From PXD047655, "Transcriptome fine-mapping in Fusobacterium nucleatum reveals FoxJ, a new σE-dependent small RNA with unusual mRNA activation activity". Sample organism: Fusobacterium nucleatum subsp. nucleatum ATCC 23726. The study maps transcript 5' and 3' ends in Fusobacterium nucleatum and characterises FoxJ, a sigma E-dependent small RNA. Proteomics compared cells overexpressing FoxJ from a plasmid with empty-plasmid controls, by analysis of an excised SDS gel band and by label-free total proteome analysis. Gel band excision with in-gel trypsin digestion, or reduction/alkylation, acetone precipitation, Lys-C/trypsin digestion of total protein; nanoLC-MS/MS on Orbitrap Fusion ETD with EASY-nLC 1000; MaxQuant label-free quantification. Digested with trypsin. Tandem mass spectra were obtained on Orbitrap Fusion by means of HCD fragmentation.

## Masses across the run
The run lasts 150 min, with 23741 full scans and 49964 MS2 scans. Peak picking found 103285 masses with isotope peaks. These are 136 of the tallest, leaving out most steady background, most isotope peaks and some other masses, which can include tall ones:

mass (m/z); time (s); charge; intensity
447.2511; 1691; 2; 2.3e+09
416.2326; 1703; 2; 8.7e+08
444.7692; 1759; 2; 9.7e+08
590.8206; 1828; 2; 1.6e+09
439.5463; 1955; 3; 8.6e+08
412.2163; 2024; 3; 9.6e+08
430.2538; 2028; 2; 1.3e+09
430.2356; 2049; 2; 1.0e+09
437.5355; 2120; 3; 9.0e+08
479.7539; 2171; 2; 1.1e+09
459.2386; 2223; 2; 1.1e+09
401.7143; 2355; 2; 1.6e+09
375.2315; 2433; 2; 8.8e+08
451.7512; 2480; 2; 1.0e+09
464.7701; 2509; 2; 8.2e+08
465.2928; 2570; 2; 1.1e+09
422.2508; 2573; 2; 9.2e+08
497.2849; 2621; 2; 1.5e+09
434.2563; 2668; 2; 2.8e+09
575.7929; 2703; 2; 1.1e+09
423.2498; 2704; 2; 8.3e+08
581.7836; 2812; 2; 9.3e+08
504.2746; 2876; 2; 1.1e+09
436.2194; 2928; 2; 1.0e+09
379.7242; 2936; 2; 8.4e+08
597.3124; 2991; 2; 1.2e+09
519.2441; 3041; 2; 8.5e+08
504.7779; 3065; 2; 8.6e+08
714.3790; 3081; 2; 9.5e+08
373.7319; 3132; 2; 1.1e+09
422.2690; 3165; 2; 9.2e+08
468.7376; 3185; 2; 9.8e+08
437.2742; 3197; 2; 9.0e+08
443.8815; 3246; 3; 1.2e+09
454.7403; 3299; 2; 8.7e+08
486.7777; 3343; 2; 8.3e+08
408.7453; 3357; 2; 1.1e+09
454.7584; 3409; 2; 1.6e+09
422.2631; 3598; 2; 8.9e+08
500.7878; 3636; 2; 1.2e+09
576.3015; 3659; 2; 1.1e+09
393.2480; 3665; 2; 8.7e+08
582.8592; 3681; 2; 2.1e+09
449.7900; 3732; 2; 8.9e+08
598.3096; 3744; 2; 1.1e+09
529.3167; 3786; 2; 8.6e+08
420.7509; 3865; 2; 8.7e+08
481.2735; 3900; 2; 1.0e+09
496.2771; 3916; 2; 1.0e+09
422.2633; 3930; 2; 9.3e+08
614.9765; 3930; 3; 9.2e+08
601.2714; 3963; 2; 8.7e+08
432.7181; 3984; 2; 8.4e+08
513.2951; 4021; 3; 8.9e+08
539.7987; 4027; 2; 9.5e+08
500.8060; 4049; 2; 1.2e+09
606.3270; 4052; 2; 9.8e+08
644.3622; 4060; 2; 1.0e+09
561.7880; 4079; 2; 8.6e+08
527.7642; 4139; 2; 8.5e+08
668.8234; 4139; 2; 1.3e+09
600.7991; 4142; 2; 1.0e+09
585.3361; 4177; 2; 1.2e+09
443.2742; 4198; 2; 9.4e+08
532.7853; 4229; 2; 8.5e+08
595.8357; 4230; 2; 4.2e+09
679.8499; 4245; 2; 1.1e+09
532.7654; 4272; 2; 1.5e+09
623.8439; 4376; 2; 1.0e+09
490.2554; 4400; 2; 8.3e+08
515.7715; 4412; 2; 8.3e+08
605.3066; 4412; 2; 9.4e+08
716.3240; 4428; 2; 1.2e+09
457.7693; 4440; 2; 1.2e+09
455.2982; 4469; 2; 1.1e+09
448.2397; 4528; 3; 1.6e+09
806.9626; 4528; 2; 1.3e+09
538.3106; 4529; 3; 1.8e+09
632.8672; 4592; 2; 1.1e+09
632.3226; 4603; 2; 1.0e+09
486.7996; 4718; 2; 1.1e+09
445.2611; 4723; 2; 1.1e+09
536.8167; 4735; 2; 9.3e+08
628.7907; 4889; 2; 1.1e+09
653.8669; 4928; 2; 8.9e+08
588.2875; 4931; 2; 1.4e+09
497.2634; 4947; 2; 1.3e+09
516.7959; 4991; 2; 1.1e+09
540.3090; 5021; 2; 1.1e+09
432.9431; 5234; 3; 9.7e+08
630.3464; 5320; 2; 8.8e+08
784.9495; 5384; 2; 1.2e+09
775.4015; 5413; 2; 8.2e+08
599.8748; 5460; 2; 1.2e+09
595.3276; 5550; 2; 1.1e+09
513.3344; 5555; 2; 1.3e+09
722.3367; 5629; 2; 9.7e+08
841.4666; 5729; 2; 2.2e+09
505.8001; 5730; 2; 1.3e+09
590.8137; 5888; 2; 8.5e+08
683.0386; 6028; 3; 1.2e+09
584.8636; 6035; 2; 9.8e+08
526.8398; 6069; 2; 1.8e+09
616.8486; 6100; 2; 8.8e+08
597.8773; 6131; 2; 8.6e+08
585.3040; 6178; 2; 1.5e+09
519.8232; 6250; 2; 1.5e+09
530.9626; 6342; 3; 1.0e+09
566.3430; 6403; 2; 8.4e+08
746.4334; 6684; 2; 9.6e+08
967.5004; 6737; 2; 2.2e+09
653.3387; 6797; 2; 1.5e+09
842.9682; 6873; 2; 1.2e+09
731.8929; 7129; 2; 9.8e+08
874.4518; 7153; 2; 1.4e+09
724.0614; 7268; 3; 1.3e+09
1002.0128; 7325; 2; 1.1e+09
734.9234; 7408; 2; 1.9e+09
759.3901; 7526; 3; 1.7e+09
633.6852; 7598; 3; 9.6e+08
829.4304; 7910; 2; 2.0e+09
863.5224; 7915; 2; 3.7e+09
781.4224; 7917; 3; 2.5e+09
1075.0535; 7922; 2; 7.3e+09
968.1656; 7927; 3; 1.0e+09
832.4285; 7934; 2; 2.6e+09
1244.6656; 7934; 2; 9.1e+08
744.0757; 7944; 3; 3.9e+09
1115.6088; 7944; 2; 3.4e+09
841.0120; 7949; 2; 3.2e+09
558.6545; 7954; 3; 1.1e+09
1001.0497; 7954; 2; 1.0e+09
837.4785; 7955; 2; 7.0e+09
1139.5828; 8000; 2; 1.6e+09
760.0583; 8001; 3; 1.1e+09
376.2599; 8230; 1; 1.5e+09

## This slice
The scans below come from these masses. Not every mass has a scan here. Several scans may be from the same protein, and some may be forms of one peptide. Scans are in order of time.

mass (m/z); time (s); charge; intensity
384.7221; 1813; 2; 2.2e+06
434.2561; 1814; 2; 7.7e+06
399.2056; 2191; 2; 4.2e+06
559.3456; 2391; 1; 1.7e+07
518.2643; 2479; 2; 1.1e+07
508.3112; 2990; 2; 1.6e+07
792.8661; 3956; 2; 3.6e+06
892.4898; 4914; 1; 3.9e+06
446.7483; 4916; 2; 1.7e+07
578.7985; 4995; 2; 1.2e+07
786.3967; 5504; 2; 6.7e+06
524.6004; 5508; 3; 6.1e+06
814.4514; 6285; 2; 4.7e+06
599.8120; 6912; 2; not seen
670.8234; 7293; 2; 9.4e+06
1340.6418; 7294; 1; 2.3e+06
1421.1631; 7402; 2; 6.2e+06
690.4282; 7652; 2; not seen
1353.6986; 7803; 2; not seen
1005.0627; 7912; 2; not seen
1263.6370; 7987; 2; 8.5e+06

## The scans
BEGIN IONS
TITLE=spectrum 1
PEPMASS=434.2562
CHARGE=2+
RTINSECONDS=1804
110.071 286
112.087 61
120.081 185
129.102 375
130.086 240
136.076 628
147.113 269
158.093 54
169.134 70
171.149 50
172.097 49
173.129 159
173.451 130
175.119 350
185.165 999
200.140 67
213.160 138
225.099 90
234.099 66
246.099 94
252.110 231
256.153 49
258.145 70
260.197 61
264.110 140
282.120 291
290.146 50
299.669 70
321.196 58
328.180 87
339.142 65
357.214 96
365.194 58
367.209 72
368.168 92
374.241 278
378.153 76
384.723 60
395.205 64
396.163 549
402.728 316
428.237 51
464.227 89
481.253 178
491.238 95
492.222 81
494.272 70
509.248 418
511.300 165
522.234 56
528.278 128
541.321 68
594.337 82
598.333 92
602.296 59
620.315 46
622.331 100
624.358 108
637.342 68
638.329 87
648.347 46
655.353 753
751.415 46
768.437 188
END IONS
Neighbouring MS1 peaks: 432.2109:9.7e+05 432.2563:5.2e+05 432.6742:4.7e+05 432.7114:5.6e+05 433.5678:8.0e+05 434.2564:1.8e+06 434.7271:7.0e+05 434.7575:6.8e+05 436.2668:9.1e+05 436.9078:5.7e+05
Peptide call: VLGSHNLK
Confidence: firm, 99%
Protein: Ribosome maturation factor RimM (rimM, Q8RGK8)
Explained peaks: 147.113: y(1), 260.197: y(2), 374.241: y(3), 511.300: y(4), 256.153: y(4)++, 598.333: y(5), 299.669: y(5)++, 655.353: y(6), 328.180: y(6)++, 768.437: y(7), 384.723: y(7)++, 213.160: b(2), 357.214: b(4), 494.272: b(5), 129.102: y(1)-H2O, 130.086: y(1)-NH3, 637.342: y(6)-H2O, 638.329: y(6)-NH3, 751.415: y(7)-NH3, 185.165: a(2), 258.145: LGS internal, 264.110: GSH-H2O internal, 282.120: GSH internal, 339.142: SHN internal, 365.194: HNL internal, 395.205: LGSH internal, 396.163: GSHN internal, 110.071: imm(H)

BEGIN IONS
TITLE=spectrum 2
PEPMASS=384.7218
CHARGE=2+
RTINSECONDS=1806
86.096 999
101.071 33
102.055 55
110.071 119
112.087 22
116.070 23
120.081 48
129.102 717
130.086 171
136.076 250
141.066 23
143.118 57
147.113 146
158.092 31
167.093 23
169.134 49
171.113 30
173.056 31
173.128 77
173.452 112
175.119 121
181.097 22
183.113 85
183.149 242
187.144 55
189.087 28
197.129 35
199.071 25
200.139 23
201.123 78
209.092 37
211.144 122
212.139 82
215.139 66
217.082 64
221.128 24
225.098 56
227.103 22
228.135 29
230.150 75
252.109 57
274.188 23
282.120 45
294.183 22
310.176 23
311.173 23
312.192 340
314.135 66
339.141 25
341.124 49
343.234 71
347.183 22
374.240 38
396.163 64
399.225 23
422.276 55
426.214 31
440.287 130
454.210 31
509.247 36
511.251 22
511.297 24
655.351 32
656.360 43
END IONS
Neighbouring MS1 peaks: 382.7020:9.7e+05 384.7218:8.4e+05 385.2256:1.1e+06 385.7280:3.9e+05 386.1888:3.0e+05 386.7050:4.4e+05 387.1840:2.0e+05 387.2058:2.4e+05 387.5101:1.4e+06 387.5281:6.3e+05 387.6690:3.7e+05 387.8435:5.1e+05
Compared with scan 1, the neutral mass is about 99.07 Da lighter. The two peak together, so the shorter may have broken off the longer in the ion source. Recurring here: scan 1's y(1), y(3), y(4) and y(6).
Peptide call: LGSHNLK
Confidence: fair, 80%
Protein: Ribosome maturation factor RimM (rimM, Q8RGK8), if the peptide is right
Explained peaks: 147.113: y(1), 374.240: y(3), 511.297: y(4), 655.351: y(6), 171.113: b(2), 509.247: b(5), 129.102: y(1)-H2O, 130.086: y(1)-NH3, 143.118: a(2), 230.150: a(3), 282.120: GSH internal, 339.141: SHN internal, 396.163: GSHN internal, 86.096: imm(L/I), 110.071: imm(H)

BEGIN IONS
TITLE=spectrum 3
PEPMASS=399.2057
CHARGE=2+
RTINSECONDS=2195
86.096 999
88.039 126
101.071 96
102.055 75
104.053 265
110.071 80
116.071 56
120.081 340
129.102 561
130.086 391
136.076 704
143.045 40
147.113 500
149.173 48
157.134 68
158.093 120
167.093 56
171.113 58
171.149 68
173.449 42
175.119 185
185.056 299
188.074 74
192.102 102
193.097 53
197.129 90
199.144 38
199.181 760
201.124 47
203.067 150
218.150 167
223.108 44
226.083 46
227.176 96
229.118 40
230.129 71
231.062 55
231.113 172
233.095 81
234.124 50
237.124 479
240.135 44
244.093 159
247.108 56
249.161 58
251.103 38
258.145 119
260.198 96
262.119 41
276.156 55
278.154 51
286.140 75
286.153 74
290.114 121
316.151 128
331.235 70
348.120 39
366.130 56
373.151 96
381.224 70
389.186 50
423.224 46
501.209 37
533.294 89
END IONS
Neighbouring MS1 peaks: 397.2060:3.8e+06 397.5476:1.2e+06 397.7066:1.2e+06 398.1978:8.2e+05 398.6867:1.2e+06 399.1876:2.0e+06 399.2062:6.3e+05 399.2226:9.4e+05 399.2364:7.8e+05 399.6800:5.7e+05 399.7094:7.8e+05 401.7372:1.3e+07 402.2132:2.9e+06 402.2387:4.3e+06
Peptide call: TYSDLAK
Confidence: firm, 98%
Protein: ABC transporter, substrate-binding protein, QAT family (proWX, D5RDI0)
Explained peaks: 147.113: y(1), 218.150: y(2), 331.235: y(3), 533.294: y(5), 129.102: y(1)-H2O, 130.086: y(1)-NH3, 201.124: y(2)-NH3, 258.145: y(5)-H2O++, 247.108: b(2)-H2O, 237.124: a(2), 316.151: SDL internal, 348.120: YSD-H2O internal, 366.130: YSD internal, 86.096: imm(L/I), 88.039: imm(D), 136.076: imm(Y)

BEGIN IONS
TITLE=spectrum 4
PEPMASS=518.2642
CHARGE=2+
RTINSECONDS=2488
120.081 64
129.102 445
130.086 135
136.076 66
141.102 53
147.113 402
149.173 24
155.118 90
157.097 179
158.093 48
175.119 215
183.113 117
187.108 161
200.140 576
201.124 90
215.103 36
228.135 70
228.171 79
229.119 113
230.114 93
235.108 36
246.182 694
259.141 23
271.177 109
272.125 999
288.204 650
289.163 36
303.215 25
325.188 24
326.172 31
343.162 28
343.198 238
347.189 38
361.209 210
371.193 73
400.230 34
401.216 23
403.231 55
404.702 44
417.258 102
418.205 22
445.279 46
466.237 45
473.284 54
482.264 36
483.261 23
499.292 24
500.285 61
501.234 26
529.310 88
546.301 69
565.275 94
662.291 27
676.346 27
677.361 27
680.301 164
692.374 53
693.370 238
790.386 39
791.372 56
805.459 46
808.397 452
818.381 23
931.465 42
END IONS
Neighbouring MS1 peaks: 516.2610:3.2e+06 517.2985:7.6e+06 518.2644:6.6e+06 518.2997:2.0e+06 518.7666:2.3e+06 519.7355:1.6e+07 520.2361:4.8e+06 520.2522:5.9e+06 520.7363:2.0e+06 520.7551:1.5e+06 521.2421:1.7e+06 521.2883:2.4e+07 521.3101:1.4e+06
Peptide call: NIDFENRK
Confidence: firm, 99%
Protein: Ribosome maturation factor RimM (rimM, Q8RGK8)
Explained peaks: 147.113: y(1), 303.215: y(2), 417.258: y(3), 546.301: y(4), 693.370: y(5), 347.189: y(5)++, 808.397: y(6), 404.702: y(6)++, 228.135: b(2), 343.162: b(3), 129.102: y(1)-H2O, 130.086: y(1)-NH3, 400.230: y(3)-NH3, 676.346: y(5)-NH3, 790.386: y(6)-H2O, 791.372: y(6)-NH3, 200.140: a(2), 120.081: imm(F)

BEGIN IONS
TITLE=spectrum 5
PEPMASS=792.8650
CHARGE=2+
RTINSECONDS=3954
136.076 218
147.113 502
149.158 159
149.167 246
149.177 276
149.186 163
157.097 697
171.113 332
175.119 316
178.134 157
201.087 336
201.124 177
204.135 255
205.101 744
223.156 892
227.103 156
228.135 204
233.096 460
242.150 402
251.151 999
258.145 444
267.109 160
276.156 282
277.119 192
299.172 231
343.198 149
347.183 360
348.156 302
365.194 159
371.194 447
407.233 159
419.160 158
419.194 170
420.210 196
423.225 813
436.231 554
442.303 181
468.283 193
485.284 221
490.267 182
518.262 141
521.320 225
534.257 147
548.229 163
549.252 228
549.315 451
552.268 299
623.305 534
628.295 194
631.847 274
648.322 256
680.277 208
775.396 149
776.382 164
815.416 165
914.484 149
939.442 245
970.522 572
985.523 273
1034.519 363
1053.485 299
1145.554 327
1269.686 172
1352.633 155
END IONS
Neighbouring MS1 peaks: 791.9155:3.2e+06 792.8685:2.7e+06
Peptide call: TMADLNYQVESEGK
Confidence: firm, 99%
Protein: ABC transporter, substrate-binding protein, QAT family (proWX, D5RDI0)
Explained peaks: 147.113: y(1), 204.135: y(2), 420.210: y(4), 549.252: y(5), 648.322: y(6), 776.382: y(7), 939.442: y(8), 1053.485: y(9), 1352.633: y(12), 233.096: b(2), 419.160: b(4), 205.101: a(2), 136.076: imm(Y)
Likely interfering peptide: HLNALPETSNVM[Oxidation]LK, charge 2, m/z 791.92; its peaks: 251.151: b(2), 365.194: b(3), 407.233: y(3), 436.231: b(4), 549.315: b(5), 1034.519: y(9)

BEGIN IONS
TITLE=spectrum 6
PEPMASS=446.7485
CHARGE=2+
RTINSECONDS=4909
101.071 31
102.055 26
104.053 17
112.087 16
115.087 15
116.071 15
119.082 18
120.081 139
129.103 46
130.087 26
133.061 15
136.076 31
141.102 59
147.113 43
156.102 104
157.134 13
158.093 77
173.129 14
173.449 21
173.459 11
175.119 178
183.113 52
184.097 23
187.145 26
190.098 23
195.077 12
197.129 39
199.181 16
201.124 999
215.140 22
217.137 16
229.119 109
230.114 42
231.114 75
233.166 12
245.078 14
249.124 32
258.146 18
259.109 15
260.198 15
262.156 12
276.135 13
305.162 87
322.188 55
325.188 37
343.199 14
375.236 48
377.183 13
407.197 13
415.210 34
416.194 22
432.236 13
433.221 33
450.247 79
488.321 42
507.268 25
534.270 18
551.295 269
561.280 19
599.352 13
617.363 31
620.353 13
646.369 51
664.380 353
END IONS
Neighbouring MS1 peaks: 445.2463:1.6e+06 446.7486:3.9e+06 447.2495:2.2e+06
Peptide call: DILTQFR
Confidence: good, 85%
Protein: ATPase (HMPREF0397_1994, D5RFK9)
Explained peaks: 175.119: y(1), 322.188: y(2), 450.247: y(3), 551.295: y(4), 664.380: y(5), 229.119: b(2), 158.093: y(1)-NH3, 305.162: y(2)-NH3, 432.236: y(3)-H2O, 433.221: y(3)-NH3, 534.270: y(4)-NH3, 646.369: y(5)-H2O, 201.124: a(2), 187.145: LT-CO internal, 197.129: LT-H2O internal, 215.140: LT internal, 230.114: TQ internal, 276.135: QF internal, 325.188: LTQ-H2O internal, 343.199: LTQ internal, 377.183: TQF internal, 101.071: imm(Q), 112.087: imm(R-NH3), 120.081: imm(F)

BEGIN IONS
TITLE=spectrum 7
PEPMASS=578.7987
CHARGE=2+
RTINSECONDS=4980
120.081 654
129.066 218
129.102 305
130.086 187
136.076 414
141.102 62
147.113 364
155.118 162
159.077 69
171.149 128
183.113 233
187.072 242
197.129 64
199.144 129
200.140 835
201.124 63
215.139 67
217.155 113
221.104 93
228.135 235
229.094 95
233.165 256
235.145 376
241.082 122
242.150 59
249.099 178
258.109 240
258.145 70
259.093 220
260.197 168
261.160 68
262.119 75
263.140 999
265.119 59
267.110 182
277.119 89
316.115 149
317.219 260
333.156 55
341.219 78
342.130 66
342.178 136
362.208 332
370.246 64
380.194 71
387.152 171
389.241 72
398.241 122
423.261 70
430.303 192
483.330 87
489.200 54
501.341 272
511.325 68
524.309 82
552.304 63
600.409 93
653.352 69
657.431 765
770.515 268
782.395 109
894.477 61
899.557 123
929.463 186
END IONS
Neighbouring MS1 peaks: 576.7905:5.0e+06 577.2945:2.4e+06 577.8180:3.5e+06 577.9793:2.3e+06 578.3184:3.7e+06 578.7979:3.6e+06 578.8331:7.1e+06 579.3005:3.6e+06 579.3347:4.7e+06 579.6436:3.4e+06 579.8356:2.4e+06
Peptide call: NLFEETYIK
Confidence: firm, 99%
Protein: ATPase (HMPREF0397_1994, D5RFK9)
Explained peaks: 147.113: y(1), 260.197: y(2), 423.261: y(3), 524.309: y(4), 653.352: y(5), 782.395: y(6), 929.463: y(7), 228.135: b(2), 129.102: y(1)-H2O, 130.086: y(1)-NH3, 200.140: a(2), 120.081: imm(F), 136.076: imm(Y)
Likely interfering peptide: AGEEIGVALGIK, charge 2, m/z 578.83; its peaks: 129.066: b(2), 258.109: b(3), 317.219: y(3), 387.152: b(4), 430.303: y(4), 501.341: y(5), 600.409: y(6), 657.431: y(7), 770.515: y(8), 899.557: y(9)

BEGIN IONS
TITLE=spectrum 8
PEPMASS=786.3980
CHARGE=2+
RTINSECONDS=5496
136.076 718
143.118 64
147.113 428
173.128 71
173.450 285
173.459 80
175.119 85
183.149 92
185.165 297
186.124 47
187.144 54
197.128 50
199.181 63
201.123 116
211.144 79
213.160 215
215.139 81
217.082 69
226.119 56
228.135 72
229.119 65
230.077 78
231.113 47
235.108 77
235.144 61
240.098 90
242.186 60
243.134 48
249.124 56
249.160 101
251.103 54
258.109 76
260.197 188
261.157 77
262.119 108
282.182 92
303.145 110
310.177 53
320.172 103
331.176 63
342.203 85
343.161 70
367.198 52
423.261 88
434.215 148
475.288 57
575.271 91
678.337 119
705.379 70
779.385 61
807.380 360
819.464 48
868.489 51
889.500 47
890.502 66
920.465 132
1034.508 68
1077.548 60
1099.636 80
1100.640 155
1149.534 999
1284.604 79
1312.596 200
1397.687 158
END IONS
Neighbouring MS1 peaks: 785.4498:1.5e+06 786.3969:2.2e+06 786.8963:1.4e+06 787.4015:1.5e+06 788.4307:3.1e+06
Peptide call: YRNPFELNDYIK
Confidence: firm, 99%
Protein: ATPase (HMPREF0397_1994, D5RFK9)
Explained peaks: 147.113: y(1), 260.197: y(2), 423.261: y(3), 320.172: b(2), 434.215: b(3), 678.337: b(5), 807.380: b(6), 920.465: b(7), 1034.508: b(8), 1149.534: b(9), 575.271: b(9)++, 1312.596: b(10), 242.186: y(2)-H2O, 303.145: b(2)-NH3, 779.385: a(6), 1284.604: a(10), 215.139: EL-CO internal, 228.135: LN internal, 230.077: ND internal, 243.134: EL internal, 343.161: LND internal, 136.076: imm(Y)

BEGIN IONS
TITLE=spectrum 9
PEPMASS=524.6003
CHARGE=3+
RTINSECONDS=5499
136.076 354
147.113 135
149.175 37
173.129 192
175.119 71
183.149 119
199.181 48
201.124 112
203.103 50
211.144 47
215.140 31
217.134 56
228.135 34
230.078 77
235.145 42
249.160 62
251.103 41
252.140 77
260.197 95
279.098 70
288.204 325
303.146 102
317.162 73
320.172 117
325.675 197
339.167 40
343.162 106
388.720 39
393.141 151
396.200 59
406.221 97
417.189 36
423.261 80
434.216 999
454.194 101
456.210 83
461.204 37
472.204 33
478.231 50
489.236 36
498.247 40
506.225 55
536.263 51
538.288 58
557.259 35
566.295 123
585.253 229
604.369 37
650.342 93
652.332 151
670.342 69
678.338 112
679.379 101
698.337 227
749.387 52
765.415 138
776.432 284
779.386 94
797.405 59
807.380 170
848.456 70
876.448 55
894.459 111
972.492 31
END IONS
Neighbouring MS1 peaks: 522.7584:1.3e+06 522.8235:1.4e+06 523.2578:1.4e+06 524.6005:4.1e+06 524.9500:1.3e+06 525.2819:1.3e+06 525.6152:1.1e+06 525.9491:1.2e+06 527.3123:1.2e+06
Same neutral mass as scan 8, in a different charge state and at about the same time. Recurring here: scan 8's b(2), b(3), b(5), b(6), y(1), y(2) and y(3).
Peptide call: YRNPFELNDYIK
Confidence: firm, 99%
Protein: ATPase (HMPREF0397_1994, D5RFK9)
Explained peaks: 147.113: y(1), 260.197: y(2), 423.261: y(3), 538.288: y(4), 652.332: y(5), 765.415: y(6), 894.459: y(7), 320.172: b(2), 434.216: b(3), 678.338: b(5), 807.380: b(6), 876.448: y(7)-H2O, 303.146: b(2)-NH3, 417.189: b(3)-NH3, 406.221: a(3), 650.342: a(5), 779.386: a(6), 228.135: LN internal, 230.078: ND internal, 251.103: DY-CO internal, 279.098: DY internal, 343.162: LND internal, 393.141: NDY internal, 472.204: ELND internal, 506.225: LNDY internal, 136.076: imm(Y)

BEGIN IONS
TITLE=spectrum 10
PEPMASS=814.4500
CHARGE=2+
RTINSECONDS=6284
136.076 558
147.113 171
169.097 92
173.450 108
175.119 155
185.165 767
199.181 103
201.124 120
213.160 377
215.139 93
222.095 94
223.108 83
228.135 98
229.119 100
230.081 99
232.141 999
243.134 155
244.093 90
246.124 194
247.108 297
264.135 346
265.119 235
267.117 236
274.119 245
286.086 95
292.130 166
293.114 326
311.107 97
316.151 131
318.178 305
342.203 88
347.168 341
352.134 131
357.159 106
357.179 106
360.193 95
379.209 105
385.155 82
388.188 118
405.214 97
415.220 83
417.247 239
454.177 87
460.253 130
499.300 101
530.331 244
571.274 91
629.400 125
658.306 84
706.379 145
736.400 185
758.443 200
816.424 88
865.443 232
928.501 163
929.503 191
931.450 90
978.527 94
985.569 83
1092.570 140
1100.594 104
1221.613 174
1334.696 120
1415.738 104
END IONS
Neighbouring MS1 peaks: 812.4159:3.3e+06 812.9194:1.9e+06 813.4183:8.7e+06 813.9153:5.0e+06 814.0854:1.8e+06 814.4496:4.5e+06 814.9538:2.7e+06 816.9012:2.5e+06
Peptide call: VISDLDNIEVLVGNK
Confidence: firm, 99%
Protein: Ribosome maturation factor RimM (rimM, Q8RGK8)
Explained peaks: 147.113: y(1), 318.178: y(3), 417.247: y(4), 530.331: y(5), 629.400: y(6), 758.443: y(7), 985.569: y(9), 1100.594: y(10), 1415.738: y(13), 213.160: b(2), 415.220: b(4), 185.165: a(2), 316.151: ISD internal, 342.203: IEV internal, 357.179: NIE internal

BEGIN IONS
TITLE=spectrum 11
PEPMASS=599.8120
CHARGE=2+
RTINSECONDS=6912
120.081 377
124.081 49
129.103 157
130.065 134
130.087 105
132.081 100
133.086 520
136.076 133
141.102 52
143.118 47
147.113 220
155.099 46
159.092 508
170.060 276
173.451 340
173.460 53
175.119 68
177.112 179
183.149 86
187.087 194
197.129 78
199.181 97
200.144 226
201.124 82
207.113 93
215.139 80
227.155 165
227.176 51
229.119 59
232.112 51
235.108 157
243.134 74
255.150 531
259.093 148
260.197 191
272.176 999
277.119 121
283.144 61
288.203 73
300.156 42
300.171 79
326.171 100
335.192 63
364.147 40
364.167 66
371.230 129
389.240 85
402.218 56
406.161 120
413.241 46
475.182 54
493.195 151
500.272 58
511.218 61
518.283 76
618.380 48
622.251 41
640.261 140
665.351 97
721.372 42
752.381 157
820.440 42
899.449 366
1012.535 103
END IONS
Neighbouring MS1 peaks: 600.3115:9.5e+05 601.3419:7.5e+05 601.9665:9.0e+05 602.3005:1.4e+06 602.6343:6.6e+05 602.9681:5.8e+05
Peptide call: WIFSFEEIK
Confidence: firm, 99%
Protein: Ribosome maturation factor RimM (rimM, Q8RGK8)
Explained peaks: 147.113: y(1), 260.197: y(2), 389.240: y(3), 518.283: y(4), 665.351: y(5), 752.381: y(6), 899.449: y(7), 1012.535: y(8), 300.171: b(2), 129.103: y(1)-H2O, 130.087: y(1)-NH3, 371.230: y(3)-H2O, 500.272: y(4)-H2O, 272.176: a(2), 406.161: FEE internal, 493.195: SFEE internal, 511.218: FSFE internal, 120.081: imm(F), 159.092: imm(W)

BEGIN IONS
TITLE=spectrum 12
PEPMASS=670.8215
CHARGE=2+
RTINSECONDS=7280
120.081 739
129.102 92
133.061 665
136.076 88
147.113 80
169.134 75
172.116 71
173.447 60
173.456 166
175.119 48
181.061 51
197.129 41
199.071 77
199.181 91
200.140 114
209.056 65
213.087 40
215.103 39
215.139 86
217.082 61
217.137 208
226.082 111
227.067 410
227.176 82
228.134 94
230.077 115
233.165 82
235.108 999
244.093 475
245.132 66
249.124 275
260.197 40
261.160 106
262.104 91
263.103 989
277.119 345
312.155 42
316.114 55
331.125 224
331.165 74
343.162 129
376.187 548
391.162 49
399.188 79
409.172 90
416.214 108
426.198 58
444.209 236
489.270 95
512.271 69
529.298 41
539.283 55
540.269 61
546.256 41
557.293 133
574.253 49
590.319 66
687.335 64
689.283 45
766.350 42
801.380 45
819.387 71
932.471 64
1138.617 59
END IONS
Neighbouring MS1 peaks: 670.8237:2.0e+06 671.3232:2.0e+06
Peptide call: DFLLTDNIFEN
Confidence: firm, 99%
Protein: ATPase (HMPREF0397_1994, D5RFK9)
Explained peaks: 133.061: y(1), 262.104: y(2), 409.172: y(3), 263.103: b(2), 376.187: b(3), 489.270: b(4), 590.319: b(5), 819.387: b(7), 932.471: b(8), 244.093: y(2)-H2O, 391.162: y(3)-H2O, 687.335: b(6)-H2O, 801.380: b(7)-H2O, 235.108: a(2), 197.129: LT-H2O internal, 199.071: TD-H2O internal, 199.181: LL-CO internal, 200.140: NI-CO internal, 215.139: LT internal, 217.082: TD internal, 227.176: LL internal, 228.134: NI internal, 230.077: DN internal, 233.165: FL-CO internal, 249.124: FE-CO internal, 261.160: FL internal, 277.119: FE internal, 331.125: TDN internal, 343.162: DNI internal, 444.209: LTDN internal, 120.081: imm(F)

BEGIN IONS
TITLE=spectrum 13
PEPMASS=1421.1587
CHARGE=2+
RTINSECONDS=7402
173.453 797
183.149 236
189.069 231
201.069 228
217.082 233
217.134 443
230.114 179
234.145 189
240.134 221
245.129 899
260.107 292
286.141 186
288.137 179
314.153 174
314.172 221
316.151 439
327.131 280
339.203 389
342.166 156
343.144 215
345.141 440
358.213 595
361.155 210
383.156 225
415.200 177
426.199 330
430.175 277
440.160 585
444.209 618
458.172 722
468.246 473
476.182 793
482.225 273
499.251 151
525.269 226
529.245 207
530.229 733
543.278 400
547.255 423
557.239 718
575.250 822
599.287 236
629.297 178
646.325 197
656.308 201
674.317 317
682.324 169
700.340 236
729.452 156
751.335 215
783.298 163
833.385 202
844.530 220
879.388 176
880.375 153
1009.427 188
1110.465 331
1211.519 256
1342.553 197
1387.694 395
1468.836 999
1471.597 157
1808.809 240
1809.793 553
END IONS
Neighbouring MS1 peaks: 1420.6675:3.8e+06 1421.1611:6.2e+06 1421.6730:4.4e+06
Peptide call: no peptide assigned

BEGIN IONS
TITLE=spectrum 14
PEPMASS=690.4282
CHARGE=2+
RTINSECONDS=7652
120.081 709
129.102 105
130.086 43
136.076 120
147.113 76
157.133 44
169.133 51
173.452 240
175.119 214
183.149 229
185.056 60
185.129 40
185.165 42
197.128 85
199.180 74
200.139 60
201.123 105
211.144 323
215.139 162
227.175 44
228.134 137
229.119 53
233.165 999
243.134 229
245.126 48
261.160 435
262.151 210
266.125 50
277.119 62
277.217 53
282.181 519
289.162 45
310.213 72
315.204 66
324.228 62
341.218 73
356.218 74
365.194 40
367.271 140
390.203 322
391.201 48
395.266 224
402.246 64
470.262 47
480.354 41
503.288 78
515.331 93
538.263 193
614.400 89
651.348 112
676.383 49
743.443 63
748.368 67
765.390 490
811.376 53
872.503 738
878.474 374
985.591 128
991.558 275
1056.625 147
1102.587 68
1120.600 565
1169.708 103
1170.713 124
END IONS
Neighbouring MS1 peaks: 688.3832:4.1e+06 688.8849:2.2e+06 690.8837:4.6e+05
Peptide call: IPLALPVLMSGIR
Confidence: tentative, 50%
Close rivals: LPLALPVLMSGIR (tentative, 50%)
Leucine and isoleucine cannot be told apart here.
Protein: ABC transporter, substrate-binding protein, QAT family (proWX, D5RDI0)
Explained peaks (top candidate): 175.119: y(1), 676.383: y(6), 872.503: y(8), 985.591: y(9), 1056.625: y(10), 1169.708: y(11), 211.144: b(2), 324.228: b(3), 395.266: b(4), 183.149: a(2), 367.271: a(4), 282.181: PLA internal, 310.213: LPV internal, 1170.713: y(11) M+1
Likely interfering peptide: FIELINIFESR, charge 2, m/z 690.88; its peaks: 261.160: b(2), 262.151: y(2), 390.203: b(3), 503.288: b(4), 538.263: y(4), 651.348: y(5), 765.390: y(6), 878.474: y(7), 991.558: y(8), 1120.600: y(9)

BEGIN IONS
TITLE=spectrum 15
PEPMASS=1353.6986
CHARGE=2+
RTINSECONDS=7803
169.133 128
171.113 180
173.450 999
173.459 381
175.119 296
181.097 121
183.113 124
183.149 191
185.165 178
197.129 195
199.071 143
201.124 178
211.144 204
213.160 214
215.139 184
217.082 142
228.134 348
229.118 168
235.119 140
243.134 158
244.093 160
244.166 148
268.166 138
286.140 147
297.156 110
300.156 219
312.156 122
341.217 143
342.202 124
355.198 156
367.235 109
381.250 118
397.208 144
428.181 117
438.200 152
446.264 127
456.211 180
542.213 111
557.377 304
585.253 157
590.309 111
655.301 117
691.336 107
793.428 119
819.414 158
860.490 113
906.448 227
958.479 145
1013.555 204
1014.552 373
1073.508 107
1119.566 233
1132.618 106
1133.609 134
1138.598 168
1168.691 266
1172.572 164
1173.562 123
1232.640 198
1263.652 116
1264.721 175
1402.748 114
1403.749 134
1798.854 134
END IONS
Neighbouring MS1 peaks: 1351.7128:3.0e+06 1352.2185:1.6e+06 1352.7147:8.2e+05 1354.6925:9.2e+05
Peptide call: unknown

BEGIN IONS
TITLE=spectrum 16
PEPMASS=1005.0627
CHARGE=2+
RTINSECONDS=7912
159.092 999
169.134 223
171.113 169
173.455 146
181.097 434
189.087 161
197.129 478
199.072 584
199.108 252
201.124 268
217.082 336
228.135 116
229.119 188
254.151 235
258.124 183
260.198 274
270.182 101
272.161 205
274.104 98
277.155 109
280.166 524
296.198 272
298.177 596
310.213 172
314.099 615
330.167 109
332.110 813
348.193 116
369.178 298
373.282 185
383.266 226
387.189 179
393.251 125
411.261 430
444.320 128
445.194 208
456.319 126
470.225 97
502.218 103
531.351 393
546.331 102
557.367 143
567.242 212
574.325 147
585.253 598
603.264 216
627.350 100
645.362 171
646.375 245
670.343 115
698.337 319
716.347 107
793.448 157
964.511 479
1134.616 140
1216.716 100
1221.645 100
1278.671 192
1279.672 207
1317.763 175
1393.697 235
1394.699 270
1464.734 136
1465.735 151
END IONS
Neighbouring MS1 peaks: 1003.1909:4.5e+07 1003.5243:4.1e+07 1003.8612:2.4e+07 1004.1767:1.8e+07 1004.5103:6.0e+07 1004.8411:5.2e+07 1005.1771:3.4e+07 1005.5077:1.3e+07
Peptide call: no confident match

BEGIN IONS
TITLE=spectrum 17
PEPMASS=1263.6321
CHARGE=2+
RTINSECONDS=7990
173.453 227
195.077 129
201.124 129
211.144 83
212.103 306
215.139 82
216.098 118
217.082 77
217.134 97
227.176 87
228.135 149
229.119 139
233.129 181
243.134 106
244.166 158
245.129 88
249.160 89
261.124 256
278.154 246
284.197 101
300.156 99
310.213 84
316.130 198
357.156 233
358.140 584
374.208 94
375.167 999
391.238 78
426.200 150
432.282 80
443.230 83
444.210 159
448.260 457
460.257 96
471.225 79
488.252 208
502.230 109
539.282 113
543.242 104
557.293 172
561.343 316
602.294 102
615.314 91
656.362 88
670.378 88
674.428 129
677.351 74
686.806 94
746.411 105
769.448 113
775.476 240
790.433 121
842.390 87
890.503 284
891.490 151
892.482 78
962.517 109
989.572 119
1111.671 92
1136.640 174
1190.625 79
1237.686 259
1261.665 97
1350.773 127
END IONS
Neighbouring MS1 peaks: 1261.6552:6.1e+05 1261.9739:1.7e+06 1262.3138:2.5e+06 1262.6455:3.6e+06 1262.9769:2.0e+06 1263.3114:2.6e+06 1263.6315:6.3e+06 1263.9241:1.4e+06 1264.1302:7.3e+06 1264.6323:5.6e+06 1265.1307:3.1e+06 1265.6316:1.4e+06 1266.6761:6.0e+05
Peptide call: NPYINNSDEEITFVDTLLGLMK
Confidence: firm, 99%
Protein: ATPase (HMPREF0397_1994, D5RFK9)
Explained peaks: 278.154: y(2), 391.238: y(3), 448.260: y(4), 561.343: y(5), 674.428: y(6), 775.476: y(7), 890.503: y(8), 989.572: y(9), 1136.640: y(10), 1237.686: y(11), 1350.773: y(12), 212.103: b(2), 375.167: b(3), 488.252: b(4), 602.294: b(5), 261.124: y(2)-NH3, 374.208: y(3)-NH3, 195.077: b(2)-NH3, 357.156: b(3)-H2O, 358.140: b(3)-NH3, 471.225: b(4)-NH3, 460.257: a(4), 215.139: IT internal, 217.082: DT internal, 227.176: LL internal, 228.135: IN internal, 243.134: EI internal, 284.197: LLG internal

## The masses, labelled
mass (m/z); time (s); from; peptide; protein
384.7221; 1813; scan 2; LGSHNLK (uncertain); rimM, if the peptide is right
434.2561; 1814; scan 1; VLGSHNLK; rimM
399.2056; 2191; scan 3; TYSDLAK; proWX
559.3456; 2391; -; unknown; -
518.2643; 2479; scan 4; NIDFENRK; rimM
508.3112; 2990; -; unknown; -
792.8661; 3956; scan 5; TMADLNYQVESEGK; proWX
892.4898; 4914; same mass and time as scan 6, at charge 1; DILTQFR; ATPase (D5RFK9)
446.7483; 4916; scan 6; DILTQFR; ATPase (D5RFK9)
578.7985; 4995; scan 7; NLFEETYIK; ATPase (D5RFK9)
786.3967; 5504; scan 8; YRNPFELNDYIK; ATPase (D5RFK9)
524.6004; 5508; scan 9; YRNPFELNDYIK; ATPase (D5RFK9)
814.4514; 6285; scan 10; VISDLDNIEVLVGNK; rimM
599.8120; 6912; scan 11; WIFSFEEIK; rimM
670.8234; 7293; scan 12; DFLLTDNIFEN; ATPase (D5RFK9)
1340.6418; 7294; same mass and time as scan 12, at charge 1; DFLLTDNIFEN; ATPase (D5RFK9)
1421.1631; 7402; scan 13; unknown; -
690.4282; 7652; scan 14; IPLALPVLMSGIR (I or L uncertain); proWX
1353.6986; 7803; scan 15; unknown; -
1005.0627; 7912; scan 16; unknown; -
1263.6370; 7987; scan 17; NPYINNSDEEITFVDTLLGLMK; ATPase (D5RFK9)

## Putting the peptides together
- Scans 1, 4, 10 and 11: 4 peptides of Ribosome maturation factor RimM (rimM, Q8RGK8). These scans cover residues 9-16, 21-35, 61-69 and 150-157 of its 173 residues. Scan 2 may belong here too.
- Scans 3, 5 and 14: 3 peptides of ABC transporter, substrate-binding protein, QAT family (proWX, D5RDI0). These scans cover residues 132-144, 362-368 and 481-494 of its 513 residues.
- Scans 6, 7, 8, 9, 12 and 17: 5 peptides of ATPase (HMPREF0397_1994, D5RFK9). These scans cover residues 88-99, 123-144, 163-169, 223-231 and 441-451 of its 451 residues.